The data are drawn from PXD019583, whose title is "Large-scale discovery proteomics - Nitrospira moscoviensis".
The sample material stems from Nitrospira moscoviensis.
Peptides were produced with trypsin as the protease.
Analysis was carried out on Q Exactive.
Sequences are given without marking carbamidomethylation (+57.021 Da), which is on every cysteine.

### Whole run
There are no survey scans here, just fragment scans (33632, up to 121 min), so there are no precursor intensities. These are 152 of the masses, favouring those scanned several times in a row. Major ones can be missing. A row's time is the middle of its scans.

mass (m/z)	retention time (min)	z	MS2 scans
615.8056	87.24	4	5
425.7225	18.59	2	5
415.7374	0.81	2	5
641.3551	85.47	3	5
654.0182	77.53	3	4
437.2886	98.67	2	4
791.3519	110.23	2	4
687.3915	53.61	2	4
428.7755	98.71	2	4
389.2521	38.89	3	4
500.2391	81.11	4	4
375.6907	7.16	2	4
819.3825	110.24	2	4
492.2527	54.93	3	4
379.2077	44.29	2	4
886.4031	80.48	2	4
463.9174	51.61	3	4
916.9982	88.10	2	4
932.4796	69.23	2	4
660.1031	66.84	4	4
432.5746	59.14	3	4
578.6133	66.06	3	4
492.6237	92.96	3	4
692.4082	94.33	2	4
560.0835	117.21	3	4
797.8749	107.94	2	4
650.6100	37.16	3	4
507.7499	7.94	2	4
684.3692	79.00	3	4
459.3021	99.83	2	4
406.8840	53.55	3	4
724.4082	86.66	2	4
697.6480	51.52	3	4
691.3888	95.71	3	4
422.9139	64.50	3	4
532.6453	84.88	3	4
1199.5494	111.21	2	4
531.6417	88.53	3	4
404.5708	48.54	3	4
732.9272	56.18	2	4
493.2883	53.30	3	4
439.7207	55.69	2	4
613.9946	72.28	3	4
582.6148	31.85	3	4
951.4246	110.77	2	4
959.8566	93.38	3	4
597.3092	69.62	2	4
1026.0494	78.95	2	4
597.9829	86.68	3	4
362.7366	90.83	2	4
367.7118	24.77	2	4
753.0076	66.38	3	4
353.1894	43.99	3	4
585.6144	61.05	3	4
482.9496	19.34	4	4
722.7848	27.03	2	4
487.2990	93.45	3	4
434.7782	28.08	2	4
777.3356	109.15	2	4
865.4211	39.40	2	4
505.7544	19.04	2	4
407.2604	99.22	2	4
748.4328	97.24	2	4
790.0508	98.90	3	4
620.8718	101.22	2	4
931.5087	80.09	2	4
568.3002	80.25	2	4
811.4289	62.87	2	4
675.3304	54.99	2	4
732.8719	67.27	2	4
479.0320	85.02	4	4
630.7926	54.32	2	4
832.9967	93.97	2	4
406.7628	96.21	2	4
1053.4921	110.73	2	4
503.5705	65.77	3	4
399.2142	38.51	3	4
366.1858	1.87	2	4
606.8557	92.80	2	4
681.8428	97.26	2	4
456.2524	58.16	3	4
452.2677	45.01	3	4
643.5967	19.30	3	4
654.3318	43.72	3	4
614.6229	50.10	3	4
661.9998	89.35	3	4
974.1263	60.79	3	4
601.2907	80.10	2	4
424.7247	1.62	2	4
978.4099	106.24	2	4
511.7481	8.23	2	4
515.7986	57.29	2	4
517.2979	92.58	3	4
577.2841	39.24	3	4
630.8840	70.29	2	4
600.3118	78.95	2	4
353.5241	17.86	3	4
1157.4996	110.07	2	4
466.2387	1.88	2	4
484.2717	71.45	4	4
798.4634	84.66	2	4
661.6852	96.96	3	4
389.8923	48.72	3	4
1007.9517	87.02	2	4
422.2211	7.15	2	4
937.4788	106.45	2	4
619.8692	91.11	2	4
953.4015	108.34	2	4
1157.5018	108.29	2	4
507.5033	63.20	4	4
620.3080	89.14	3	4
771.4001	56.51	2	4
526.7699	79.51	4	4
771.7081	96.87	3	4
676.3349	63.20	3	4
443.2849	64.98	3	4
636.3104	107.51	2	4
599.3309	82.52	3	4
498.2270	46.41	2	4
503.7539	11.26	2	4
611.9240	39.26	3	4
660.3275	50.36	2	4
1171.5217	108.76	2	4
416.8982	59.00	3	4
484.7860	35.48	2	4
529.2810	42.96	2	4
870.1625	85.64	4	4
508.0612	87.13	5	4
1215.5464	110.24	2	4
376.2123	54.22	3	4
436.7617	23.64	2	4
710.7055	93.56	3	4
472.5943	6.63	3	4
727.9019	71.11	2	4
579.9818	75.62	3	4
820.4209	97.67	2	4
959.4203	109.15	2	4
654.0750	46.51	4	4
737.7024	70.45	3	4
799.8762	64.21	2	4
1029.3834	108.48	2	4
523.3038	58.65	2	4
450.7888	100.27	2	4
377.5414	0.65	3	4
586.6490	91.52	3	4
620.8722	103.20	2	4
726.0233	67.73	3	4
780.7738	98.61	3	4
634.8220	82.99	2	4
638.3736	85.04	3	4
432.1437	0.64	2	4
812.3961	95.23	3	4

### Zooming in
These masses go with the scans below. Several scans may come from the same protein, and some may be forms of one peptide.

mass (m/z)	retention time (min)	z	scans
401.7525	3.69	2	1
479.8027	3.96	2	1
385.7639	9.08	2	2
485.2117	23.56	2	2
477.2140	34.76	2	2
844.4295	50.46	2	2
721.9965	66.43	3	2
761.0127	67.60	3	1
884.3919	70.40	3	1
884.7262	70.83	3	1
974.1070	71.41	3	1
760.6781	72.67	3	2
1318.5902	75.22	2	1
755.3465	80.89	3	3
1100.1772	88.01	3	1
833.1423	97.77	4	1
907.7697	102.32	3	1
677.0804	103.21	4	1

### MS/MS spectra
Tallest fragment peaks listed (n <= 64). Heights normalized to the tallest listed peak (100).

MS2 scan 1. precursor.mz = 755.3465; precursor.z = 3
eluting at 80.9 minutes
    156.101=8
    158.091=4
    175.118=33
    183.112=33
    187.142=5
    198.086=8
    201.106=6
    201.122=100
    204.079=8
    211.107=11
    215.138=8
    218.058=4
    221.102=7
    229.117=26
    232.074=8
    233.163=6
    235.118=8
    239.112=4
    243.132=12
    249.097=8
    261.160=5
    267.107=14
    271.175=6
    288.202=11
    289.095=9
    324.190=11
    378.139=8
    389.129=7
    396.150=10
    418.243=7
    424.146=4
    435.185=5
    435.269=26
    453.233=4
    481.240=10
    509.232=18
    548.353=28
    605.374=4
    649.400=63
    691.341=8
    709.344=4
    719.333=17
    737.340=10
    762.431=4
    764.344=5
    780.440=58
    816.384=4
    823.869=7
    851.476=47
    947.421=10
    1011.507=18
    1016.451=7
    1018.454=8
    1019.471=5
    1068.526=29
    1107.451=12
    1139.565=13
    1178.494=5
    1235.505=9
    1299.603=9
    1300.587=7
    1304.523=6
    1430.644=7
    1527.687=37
Best hit: EVLEEHPMCAGCAMTLFIR
Reliability: very high
What each peak is:
175.118 → y1
288.202 → y2
435.269 → y3
548.353 → y4
649.400 → y5
780.440 → y6
851.476 → y7
1011.507 → y8
1068.526 → y9
1139.565 → y10
1299.603 → y11
1430.644 → y12
1527.687 → y13
764.344 → y13(2+)
1018.454 → y17(2+)
229.117 → b2
737.340 → b6
158.091 → y1-NH3
271.175 → y2-NH3
418.243 → y3-NH3
762.431 → y6-H2O
823.869 → y14-H2O(2+)
211.107 → b2-H2O
324.190 → b3-H2O
453.233 → b4-H2O
719.333 → b6-H2O
816.384 → b7-H2O
947.421 → b8-H2O
1107.451 → b9-H2O
1178.494 → b10-H2O
1235.505 → b11-H2O
201.122 → a2
709.344 → a6
187.142 → int(TL-CO)
204.079 → int(CA-CO)
215.138 → int(TL)
218.058 → int(GC)
232.074 → int(CA)
233.163 → int(LF-CO)
235.118 → int(HP)
239.112 → int(EH-CO)
243.132 → int(LE)
249.097 → int(EH-H2O)
261.160 → int(LF)
267.107 → int(EH)
289.095 → int(CAG)
378.139 → int(EEH-H2O)
389.129 → int(PMC)
396.150 → int(EEH)
509.232 → int(LEEH)

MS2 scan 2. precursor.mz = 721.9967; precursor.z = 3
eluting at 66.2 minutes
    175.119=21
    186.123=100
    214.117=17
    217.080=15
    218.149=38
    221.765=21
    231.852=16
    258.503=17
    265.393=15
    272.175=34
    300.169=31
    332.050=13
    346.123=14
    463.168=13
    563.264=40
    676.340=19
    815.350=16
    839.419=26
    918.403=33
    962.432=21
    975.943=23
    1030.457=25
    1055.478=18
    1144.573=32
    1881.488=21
Best hit: NVENDRYAFSEYISEEAK
Reliability: high
What each peak is:
218.149 → y2
563.264 → y5
676.340 → y6
839.419 → y7
1055.478 → y9
975.943 → y16(2+)
214.117 → b2
962.432 → b8
186.123 → a2
217.080 → int(SE)
346.123 → int(SEE)

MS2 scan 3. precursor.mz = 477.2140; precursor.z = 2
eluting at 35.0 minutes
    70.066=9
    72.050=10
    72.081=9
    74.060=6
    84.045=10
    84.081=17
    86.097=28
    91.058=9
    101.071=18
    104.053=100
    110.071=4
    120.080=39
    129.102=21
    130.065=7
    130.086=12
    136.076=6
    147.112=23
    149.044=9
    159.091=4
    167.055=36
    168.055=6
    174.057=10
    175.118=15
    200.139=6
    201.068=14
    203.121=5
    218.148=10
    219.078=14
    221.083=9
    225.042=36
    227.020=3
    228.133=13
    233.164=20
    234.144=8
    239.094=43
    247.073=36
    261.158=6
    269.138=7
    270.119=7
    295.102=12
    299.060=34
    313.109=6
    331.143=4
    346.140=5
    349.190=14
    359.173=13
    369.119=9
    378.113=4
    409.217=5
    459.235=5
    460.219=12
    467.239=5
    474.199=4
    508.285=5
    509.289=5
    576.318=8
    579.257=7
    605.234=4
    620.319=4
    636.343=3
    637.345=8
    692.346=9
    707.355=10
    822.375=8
Best hit: MDMVQMAK
Reliability: very high
What each peak is:
147.112 → y1
218.148 → y2
349.190 → y3
576.318 → y5
707.355 → y6
822.375 → y7
247.073 → b2
378.113 → b3
605.234 → b5
129.102 → y1-H2O
130.086 → y1-NH3
200.139 → y2-H2O
459.235 → y4-H2O
460.219 → y4-NH3
219.078 → a2
331.143 → int(QMA)
346.140 → int(DMV)
359.173 → int(MVQ)
474.199 → int(DMVQ)
72.081 → imm V
84.045 → imm Q-NH3
84.081 → imm K-NH3
101.071 → imm Q
104.053 → imm M

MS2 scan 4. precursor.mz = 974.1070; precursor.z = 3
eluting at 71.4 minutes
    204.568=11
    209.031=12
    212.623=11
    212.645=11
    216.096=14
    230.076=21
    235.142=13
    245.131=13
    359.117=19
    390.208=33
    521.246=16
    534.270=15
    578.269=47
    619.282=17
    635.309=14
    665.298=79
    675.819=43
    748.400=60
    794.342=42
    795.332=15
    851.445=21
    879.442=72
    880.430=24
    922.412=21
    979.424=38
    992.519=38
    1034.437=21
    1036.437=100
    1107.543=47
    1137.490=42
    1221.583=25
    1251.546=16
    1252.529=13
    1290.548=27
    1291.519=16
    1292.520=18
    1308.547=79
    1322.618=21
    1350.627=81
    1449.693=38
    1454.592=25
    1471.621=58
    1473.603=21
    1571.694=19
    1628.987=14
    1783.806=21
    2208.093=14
Best hit: ERFTTIMLDNEVYGNTGGQESGMTNR
Reliability: very high
What each peak is:
390.208 → y3
521.246 → y4
578.269 → y5
665.298 → y6
794.342 → y7
922.412 → y8
979.424 → y9
1036.437 → y10
1137.490 → y11
1251.546 → y12
1308.547 → y13
1471.621 → y14
534.270 → b4
635.309 → b5
748.400 → b6
879.442 → b7
992.519 → b8
1107.543 → b9
1221.583 → b10
1350.627 → b11
675.819 → b11(2+)
1449.693 → b12
1783.806 → b15
1290.548 → y13-H2O
1291.519 → y13-NH3
1454.592 → y14-NH3
851.445 → a7
216.096 → int(NT)
230.076 → int(DN)
245.131 → int(IM)
359.117 → int(DNE)
1292.520 → y13-NH3 M+1

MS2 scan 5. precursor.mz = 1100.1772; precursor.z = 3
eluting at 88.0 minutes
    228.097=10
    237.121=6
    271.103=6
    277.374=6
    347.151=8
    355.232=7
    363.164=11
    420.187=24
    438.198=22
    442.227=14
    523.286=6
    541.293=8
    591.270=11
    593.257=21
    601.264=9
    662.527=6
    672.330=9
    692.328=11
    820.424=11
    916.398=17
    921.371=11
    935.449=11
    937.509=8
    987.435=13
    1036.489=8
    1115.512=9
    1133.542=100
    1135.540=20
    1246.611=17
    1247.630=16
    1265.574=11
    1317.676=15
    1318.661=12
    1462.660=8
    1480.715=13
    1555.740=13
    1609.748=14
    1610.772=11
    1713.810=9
Best hit: EVGSTYIQAYTSCNIEYAIPTDKVMEDAK as its M+2 isotope
Reliability: moderate
Competing matches: EVGSTYIQAYTSCN(deam)IEYAIPTDKVMEDAK as its M+1 isotope (very low)
The extra dalton could be deamidation or an isotope peak.
What each peak is (best match):
593.257 → y5
692.328 → y6
820.424 → y7
935.449 → y8
1036.489 → y9
1133.542 → y10
1246.611 → y11
1317.676 → y12
1480.715 → y13
1609.748 → y14
1462.660 → y25(2+)
1115.512 → y10-H2O
1265.574 → y22-NH3(2+)
363.164 → int(QAY)
442.227 → int(PTDK)
541.293 → int(PTDKV)
672.330 → int(PTDKVM)

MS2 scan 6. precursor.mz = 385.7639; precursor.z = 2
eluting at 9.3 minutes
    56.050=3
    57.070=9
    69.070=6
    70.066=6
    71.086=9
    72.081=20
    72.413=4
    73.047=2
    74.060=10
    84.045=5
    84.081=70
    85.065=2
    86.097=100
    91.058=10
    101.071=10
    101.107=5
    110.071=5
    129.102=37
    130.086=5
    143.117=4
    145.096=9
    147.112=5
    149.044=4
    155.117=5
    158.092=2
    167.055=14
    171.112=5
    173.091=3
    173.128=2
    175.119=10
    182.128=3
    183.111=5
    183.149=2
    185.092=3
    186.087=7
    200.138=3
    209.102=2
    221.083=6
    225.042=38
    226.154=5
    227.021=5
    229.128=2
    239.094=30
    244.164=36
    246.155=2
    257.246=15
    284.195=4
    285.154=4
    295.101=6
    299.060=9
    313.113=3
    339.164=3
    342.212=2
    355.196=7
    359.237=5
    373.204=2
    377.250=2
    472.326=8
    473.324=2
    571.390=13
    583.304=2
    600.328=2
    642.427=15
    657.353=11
Best hit: KAVLIAR
Reliability: very high
What each peak is:
175.119 → y1
246.155 → y2
359.237 → y3
472.326 → y4
571.390 → y5
642.427 → y6
200.138 → b2
158.092 → y1-NH3
229.128 → y2-NH3
342.212 → y3-NH3
182.128 → b2-H2O
183.111 → b2-NH3
101.107 → a1
377.250 → prec-NH3(2+)
284.195 → int(AVL)
72.081 → imm V
84.081 → imm K-NH3
86.097 → imm L/I

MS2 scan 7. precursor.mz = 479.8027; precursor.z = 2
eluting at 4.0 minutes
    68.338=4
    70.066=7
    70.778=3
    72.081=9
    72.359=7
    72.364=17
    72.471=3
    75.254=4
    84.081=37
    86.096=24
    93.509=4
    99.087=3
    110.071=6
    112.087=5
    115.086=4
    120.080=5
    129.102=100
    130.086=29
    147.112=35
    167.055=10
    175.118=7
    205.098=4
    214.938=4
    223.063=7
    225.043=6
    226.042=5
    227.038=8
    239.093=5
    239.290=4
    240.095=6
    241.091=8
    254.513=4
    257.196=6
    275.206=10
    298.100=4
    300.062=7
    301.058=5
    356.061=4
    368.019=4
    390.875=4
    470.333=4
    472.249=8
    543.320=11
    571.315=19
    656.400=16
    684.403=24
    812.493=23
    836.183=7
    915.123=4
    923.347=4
Best hit: RVESVIKK
Reliability: moderate
What each peak is:
147.112 → y1
275.206 → y2
472.249 → b4
571.315 → b5
684.403 → b6
812.493 → b7
129.102 → y1-H2O
130.086 → y1-NH3
257.196 → y2-H2O
470.333 → y4-NH3
543.320 → a5
72.081 → imm V
84.081 → imm K-NH3
86.096 → imm L/I
112.087 → imm R-NH3

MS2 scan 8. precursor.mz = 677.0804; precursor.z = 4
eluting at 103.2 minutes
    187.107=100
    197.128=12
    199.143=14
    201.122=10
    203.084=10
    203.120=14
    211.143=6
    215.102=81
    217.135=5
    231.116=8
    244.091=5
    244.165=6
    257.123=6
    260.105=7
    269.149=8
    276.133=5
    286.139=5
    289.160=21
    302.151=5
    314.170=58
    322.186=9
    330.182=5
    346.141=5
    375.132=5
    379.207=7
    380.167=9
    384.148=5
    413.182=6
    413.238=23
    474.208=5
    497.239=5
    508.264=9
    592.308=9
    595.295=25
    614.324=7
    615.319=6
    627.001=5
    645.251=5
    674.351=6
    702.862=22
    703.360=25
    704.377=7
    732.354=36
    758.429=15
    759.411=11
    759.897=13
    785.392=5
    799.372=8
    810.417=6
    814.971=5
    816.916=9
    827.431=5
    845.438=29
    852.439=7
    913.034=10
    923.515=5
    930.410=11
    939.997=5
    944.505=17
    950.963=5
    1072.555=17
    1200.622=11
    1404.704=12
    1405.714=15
Best hit: DVVVMAGDGGTADIGFQQVLHSWFR
Reliability: very high
What each peak is:
322.186 → y2
508.264 → y3
595.295 → y4
732.354 → y5
845.438 → y6
944.505 → y7
1072.555 → y8
1200.622 → y9
674.351 → y10(2+)
1404.704 → y11
702.862 → y11(2+)
816.916 → y13(2+)
852.439 → y14(2+)
215.102 → b2
314.170 → b3
413.238 → b4
615.319 → b6
827.431 → y6-H2O
592.308 → y9-NH3(2+)
950.963 → y17-H2O(2+)
187.107 → a2
199.143 → int(VV)
203.084 → int(MA)
203.120 → int(VM-CO)
231.116 → int(VM)
244.091 → int(AGD)
257.123 → int(QQ)
260.105 → int(MAG)
276.133 → int(FQ)
286.139 → int(DIG)
302.151 → int(VMA)
330.182 → int(VVM)
375.132 → int(MAGD)
703.360 → y11(2+) M+1
1405.714 → y11 M+1

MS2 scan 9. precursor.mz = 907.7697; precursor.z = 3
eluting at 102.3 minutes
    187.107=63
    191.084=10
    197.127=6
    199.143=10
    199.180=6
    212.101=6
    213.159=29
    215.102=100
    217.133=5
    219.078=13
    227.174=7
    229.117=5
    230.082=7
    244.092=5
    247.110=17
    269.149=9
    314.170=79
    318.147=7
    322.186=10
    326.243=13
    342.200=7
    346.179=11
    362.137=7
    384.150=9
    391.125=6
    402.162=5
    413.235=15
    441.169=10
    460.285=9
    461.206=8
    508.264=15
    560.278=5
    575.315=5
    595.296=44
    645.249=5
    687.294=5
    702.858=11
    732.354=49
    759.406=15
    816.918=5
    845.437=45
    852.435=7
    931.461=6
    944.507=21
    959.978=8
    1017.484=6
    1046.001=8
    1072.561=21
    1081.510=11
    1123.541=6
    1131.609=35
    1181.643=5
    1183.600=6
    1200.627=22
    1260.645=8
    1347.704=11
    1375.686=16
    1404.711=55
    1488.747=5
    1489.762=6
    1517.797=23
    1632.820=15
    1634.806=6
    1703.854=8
Compared with scan 8, this peptide measures about 15.99 Da heavier. Shared peaks include scan 8's y6, y7, y8, y9, y11, y11(2+), y13(2+) and y14(2+).
Best hit: DVVVM(ox)AGDGGTADIGFQQVLHSWFR
Reliability: very high
What each peak is:
322.186 → y2
508.264 → y3
595.296 → y4
732.354 → y5
845.437 → y6
944.507 → y7
1072.561 → y8
1200.627 → y9
1347.704 → y10
1404.711 → y11
702.858 → y11(2+)
1517.797 → y12
759.406 → y12(2+)
1632.820 → y13
816.918 → y13(2+)
1703.854 → y14
852.435 → y14(2+)
931.461 → y16(2+)
959.978 → y17(2+)
1017.484 → y18(2+)
1046.001 → y19(2+)
1081.510 → y20(2+)
215.102 → b2
314.170 → b3
413.235 → b4
560.278 → b5
1183.600 → y9-NH3
187.107 → a2
191.084 → int(M(ox)A-CO)
199.143 → int(VV)
219.078 → int(M(ox)A)
229.117 → int(DI)
244.092 → int(AGD)
247.110 → int(VM(ox))
318.147 → int(VM(ox)A)
346.179 → int(VVM(ox))
391.125 → int(M(ox)AGD)
Probably co-isolated: VLLLDEPFAQIDALTR/2 at m/z 907.50, with b2 213.159, b3 326.243, y4 460.285, y5 575.315, y10 1131.609, y11 1260.645, y12 1375.686

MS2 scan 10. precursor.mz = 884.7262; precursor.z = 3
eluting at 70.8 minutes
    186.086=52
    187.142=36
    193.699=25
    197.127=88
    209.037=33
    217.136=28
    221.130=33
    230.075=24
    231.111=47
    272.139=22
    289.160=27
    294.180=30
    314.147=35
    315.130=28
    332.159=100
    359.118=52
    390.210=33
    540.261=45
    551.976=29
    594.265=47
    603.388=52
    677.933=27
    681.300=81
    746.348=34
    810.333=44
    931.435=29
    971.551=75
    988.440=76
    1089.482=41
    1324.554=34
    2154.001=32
Best hit: FTTIMLDNEVYGNTGGQESGM(ox)TNR as its M+1 isotope
Reliability: high
What each peak is:
289.160 → y2
390.210 → y3
594.265 → y5
681.300 → y6
810.333 → y7
1324.554 → y13
272.139 → y2-NH3
988.440 → y10-CH4SO
231.111 → b2-H2O
332.159 → b3-H2O
221.130 → a2
315.130 → int(GQE)
359.118 → int(DNE)

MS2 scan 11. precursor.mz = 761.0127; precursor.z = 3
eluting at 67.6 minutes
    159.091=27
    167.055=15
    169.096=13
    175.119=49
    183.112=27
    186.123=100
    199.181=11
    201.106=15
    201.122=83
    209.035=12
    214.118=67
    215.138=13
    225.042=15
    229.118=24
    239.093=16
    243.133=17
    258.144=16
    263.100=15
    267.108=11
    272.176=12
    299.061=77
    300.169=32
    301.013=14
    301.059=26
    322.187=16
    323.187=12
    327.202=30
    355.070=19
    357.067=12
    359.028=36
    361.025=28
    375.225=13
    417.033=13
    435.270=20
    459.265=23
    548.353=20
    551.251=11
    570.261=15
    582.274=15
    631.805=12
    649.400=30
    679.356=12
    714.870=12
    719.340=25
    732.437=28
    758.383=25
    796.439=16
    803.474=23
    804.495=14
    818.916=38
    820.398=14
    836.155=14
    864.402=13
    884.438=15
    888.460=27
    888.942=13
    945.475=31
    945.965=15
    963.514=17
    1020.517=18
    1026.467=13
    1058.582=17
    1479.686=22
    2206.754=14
Best hit: EVLEEHPMCAGCAM(ox)TLFIR as its M+1 isotope
Reliability: high
What each peak is:
175.119 → y1
435.270 → y3
548.353 → y4
649.400 → y5
796.439 → y6
1026.467 → y17(2+)
229.118 → b2
732.437 → y6-CH4SO
803.474 → y7-CH4SO
1479.686 → y13-CH4SO
582.274 → b5-H2O
719.340 → b6-H2O
201.122 → a2

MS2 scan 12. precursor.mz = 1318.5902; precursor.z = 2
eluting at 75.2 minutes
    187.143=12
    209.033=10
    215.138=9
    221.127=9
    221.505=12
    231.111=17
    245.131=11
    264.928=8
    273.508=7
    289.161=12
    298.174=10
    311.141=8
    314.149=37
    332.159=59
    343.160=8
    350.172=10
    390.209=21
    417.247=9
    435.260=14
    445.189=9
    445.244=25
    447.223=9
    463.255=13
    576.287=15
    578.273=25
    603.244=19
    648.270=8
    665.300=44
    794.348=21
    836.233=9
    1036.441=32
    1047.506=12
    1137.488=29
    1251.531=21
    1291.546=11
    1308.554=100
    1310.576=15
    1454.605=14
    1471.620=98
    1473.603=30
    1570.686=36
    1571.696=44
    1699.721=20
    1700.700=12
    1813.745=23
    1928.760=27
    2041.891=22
Best hit: FTTIMLDNEVYGNTGGQESGMTNR as its M+1 isotope
Reliability: very high
What each peak is:
289.161 → y2
390.209 → y3
578.273 → y5
665.300 → y6
794.348 → y7
1036.441 → y10
1137.488 → y11
1251.531 → y12
1308.554 → y13
1471.620 → y14
1570.686 → y15
1699.721 → y16
1813.745 → y17
2041.891 → y19
350.172 → b3
463.255 → b4
648.270 → y6-NH3
1291.546 → y13-NH3
1454.605 → y14-NH3
231.111 → b2-H2O
332.159 → b3-H2O
445.244 → b4-H2O
576.287 → b5-H2O
1310.576 → b11-NH3
221.127 → a2
435.260 → a4
187.143 → int(TI-CO)
215.138 → int(TI)
245.131 → int(IM)
343.160 → int(LDN)
447.223 → int(TTIM)
1571.696 → y15 M+1

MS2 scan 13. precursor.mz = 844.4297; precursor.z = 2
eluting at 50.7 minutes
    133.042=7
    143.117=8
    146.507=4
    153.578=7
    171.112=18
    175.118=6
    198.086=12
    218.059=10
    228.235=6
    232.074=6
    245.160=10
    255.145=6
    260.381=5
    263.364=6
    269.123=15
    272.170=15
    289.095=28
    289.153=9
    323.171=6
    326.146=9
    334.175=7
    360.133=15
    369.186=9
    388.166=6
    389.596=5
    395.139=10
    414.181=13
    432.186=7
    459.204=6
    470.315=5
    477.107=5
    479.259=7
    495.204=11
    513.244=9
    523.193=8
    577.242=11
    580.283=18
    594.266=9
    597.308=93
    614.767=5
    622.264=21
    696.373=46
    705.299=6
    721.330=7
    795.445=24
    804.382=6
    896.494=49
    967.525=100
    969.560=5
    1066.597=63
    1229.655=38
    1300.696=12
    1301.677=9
Best hit: VAGCAYVATVVPNNPR
Reliability: very high
What each peak is:
175.118 → y1
272.170 → y2
597.308 → y5
696.373 → y6
795.445 → y7
896.494 → y8
967.525 → y9
1066.597 → y10
1229.655 → y11
1300.696 → y12
171.112 → b2
388.166 → b4
459.204 → b5
622.264 → b6
721.330 → b7
255.145 → y2-NH3
369.186 → y3-NH3
580.283 → y5-NH3
143.117 → a2
594.266 → a6
218.059 → int(GC)
232.074 → int(CA)
289.095 → int(AGC)
326.146 → int(PNN)
334.175 → int(AYV)
360.133 → int(AGCA)
395.139 → int(CAY)
133.042 → imm C(cam)

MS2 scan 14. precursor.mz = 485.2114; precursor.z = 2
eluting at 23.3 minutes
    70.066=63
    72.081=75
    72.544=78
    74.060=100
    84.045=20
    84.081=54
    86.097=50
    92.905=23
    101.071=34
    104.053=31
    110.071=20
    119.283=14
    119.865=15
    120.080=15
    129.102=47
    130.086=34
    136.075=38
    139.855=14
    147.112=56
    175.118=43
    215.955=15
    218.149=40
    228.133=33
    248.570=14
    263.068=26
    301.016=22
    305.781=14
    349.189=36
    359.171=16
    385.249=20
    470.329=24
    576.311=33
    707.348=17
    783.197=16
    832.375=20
Compared with scan 3, this peptide measures about 15.99 Da heavier. Recurring here: scan 3's y1, y2, y3, y5 and y6. Moved by the same mass: scan 3's b2 to 263.068.
Best hit: M(ox)DMVQMAK
Reliability: very high
What each peak is:
147.112 → y1
218.149 → y2
349.189 → y3
576.311 → y5
707.348 → y6
263.068 → b2
129.102 → y1-H2O
130.086 → y1-NH3
359.171 → int(MVQ)
72.081 → imm V
84.045 → imm Q-NH3
84.081 → imm K-NH3
101.071 → imm Q
104.053 → imm M

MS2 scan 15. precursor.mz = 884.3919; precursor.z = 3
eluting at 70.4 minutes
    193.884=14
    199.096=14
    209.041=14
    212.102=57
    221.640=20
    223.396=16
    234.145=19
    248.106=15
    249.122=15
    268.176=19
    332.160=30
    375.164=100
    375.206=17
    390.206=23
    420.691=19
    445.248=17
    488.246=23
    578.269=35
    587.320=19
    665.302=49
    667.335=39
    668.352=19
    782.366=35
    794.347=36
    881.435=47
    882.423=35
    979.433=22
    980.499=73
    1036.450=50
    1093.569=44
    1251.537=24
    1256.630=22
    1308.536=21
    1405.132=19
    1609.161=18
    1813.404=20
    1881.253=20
Compared with scan 4, this peptide measures about 269.15 Da lighter. The peaks in common include that scan's y3, y5, y6, y7, y9, y10, y12 and y13.
Best hit: FTTIM(ox)LDNEVYGNTGGQESGMTNR
Reliability: high
What each peak is:
390.206 → y3
578.269 → y5
665.302 → y6
794.347 → y7
979.433 → y9
1036.450 → y10
1251.537 → y12
1308.536 → y13
249.122 → b2
332.160 → b3-H2O
445.248 → b4-H2O

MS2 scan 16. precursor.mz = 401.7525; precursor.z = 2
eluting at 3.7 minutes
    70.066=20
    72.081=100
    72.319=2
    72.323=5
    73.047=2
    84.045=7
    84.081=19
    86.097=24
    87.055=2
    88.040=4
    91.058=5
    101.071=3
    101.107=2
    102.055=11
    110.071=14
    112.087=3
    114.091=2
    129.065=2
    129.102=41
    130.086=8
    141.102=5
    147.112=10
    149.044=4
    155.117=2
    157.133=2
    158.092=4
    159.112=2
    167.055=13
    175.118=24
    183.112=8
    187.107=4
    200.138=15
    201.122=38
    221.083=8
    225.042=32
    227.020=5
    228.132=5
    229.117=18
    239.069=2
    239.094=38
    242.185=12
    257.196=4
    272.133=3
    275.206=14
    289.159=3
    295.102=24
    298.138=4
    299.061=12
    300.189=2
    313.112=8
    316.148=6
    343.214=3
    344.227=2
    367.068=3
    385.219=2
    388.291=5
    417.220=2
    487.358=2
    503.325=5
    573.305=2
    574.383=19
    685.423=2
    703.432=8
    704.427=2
Best hit: VESVIKK
Reliability: very high
What each peak is:
147.112 → y1
275.206 → y2
388.291 → y3
487.358 → y4
703.432 → y6
229.117 → b2
316.148 → b3
129.102 → y1-H2O
130.086 → y1-NH3
257.196 → y2-H2O
685.423 → y6-H2O
343.214 → y6-H2O(2+)
298.138 → b3-H2O
201.122 → a2
300.189 → int(SVI)
72.081 → imm V
84.045 → imm E-H2O
84.081 → imm K-NH3
86.097 → imm L/I
101.107 → imm K
102.055 → imm E

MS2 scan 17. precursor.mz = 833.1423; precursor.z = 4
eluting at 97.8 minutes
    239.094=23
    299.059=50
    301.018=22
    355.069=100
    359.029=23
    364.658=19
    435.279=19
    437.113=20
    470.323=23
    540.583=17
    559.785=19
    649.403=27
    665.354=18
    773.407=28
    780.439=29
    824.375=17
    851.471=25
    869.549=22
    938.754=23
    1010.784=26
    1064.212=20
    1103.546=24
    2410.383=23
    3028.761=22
Best hit: VTVSQMGSFKEVLEEHPMCAGCAMTLFIR as its M+1 isotope
Reliability: low
What each peak is:
435.279 → y3
649.403 → y5
780.439 → y6
851.471 → y7
938.754 → y24(3+)
824.375 → y14-NH3(2+)

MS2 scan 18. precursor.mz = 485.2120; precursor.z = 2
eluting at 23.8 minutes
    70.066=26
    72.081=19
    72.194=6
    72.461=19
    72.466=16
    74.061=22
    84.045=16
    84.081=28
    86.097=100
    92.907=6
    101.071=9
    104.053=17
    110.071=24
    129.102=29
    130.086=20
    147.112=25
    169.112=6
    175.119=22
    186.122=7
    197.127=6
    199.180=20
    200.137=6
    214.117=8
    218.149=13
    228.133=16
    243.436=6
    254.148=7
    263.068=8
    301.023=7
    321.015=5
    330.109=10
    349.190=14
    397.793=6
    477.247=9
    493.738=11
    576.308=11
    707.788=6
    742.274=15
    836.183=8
Same precursor as scan 14 and at about the same time. The peaks in common include that scan's b2, y1, y2, y3 and y5.
Best hit: M(ox)DMVQMAK
Reliability: high
What each peak is:
147.112 → y1
218.149 → y2
349.190 → y3
477.247 → y4
576.308 → y5
263.068 → b2
129.102 → y1-H2O
130.086 → y1-NH3
200.137 → y2-H2O
330.109 → b3-CH4SO
72.081 → imm V
84.045 → imm Q-NH3
84.081 → imm K-NH3
101.071 → imm Q
104.053 → imm M

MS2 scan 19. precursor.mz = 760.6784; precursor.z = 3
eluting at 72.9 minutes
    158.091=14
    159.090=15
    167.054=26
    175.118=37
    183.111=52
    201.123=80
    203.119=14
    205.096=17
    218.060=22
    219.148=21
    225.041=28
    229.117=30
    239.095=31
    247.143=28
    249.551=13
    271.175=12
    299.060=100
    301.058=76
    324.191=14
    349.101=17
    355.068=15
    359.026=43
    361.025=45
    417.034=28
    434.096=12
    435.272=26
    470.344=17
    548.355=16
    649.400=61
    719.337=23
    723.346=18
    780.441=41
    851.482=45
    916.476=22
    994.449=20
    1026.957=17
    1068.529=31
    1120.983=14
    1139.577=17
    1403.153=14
Compared with scan 1, the neutral mass is about 16.00 Da heavier. Shared peaks include that scan's y1, y3, y4, y5, y6, y7, y9 and y10.
Best hit: EVLEEHPM(ox)CAGCAMTLFIR
Reliability: very high
What each peak is:
175.118 → y1
435.272 → y3
548.355 → y4
649.400 → y5
780.441 → y6
851.482 → y7
1068.529 → y9
1139.577 → y10
229.117 → b2
158.091 → y1-NH3
271.175 → y2-NH3
324.191 → b3-H2O
719.337 → b6-H2O
201.123 → a2

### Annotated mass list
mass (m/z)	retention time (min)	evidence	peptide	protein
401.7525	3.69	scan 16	VESVIKK	forB
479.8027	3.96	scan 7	RVESVIKK (uncertain)	forB, if the peptide is right
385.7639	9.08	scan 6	KAVLIAR	forB
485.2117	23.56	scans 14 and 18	M(ox)DMVQMAK	forB
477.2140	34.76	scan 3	MDMVQMAK	forB
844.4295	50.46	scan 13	VAGCAYVATVVPNNPR	forB
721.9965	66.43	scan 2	NVENDRYAFSEYISEEAK	forB
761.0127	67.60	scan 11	EVLEEHPMCAGCAM(ox)TLFIR as its M+1 isotope	forB
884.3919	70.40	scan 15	FTTIM(ox)LDNEVYGNTGGQESGMTNR	forB
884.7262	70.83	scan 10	FTTIMLDNEVYGNTGGQESGM(ox)TNR as its M+1 isotope	forB
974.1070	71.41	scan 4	ERFTTIMLDNEVYGNTGGQESGMTNR	forB
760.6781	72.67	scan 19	EVLEEHPM(ox)CAGCAMTLFIR	forB
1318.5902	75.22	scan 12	FTTIMLDNEVYGNTGGQESGMTNR as its M+1 isotope	forB
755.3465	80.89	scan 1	EVLEEHPMCAGCAMTLFIR	forB
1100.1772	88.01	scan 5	EVGSTYIQAYTSCNIEYAIPTDKVMEDAK as its M+2 isotope (uncertain)	forB
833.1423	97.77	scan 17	VTVSQMGSFKEVLEEHPMCAGCAMTLFIR as its M+1 isotope (uncertain)	forB, if the peptide is right
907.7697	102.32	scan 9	DVVVM(ox)AGDGGTADIGFQQVLHSWFR	forB
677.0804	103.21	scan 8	DVVVMAGDGGTADIGFQQVLHSWFR	forB

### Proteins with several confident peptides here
- Scans 1, 2, 3, 4, 5, 6, 8, 9, 10, 11, 12, 13, 14, 15, 16, 18 and 19: 10 peptides of 2-oxoacid:ferredoxin oxidoreductase, beta subunit (forB, A0A0K2G8D4). These scans cover residues 43-61, 122-146, 148-173, 189-212 and 214-273 of its 299 residues. Scans 7 and 17 may belong here too.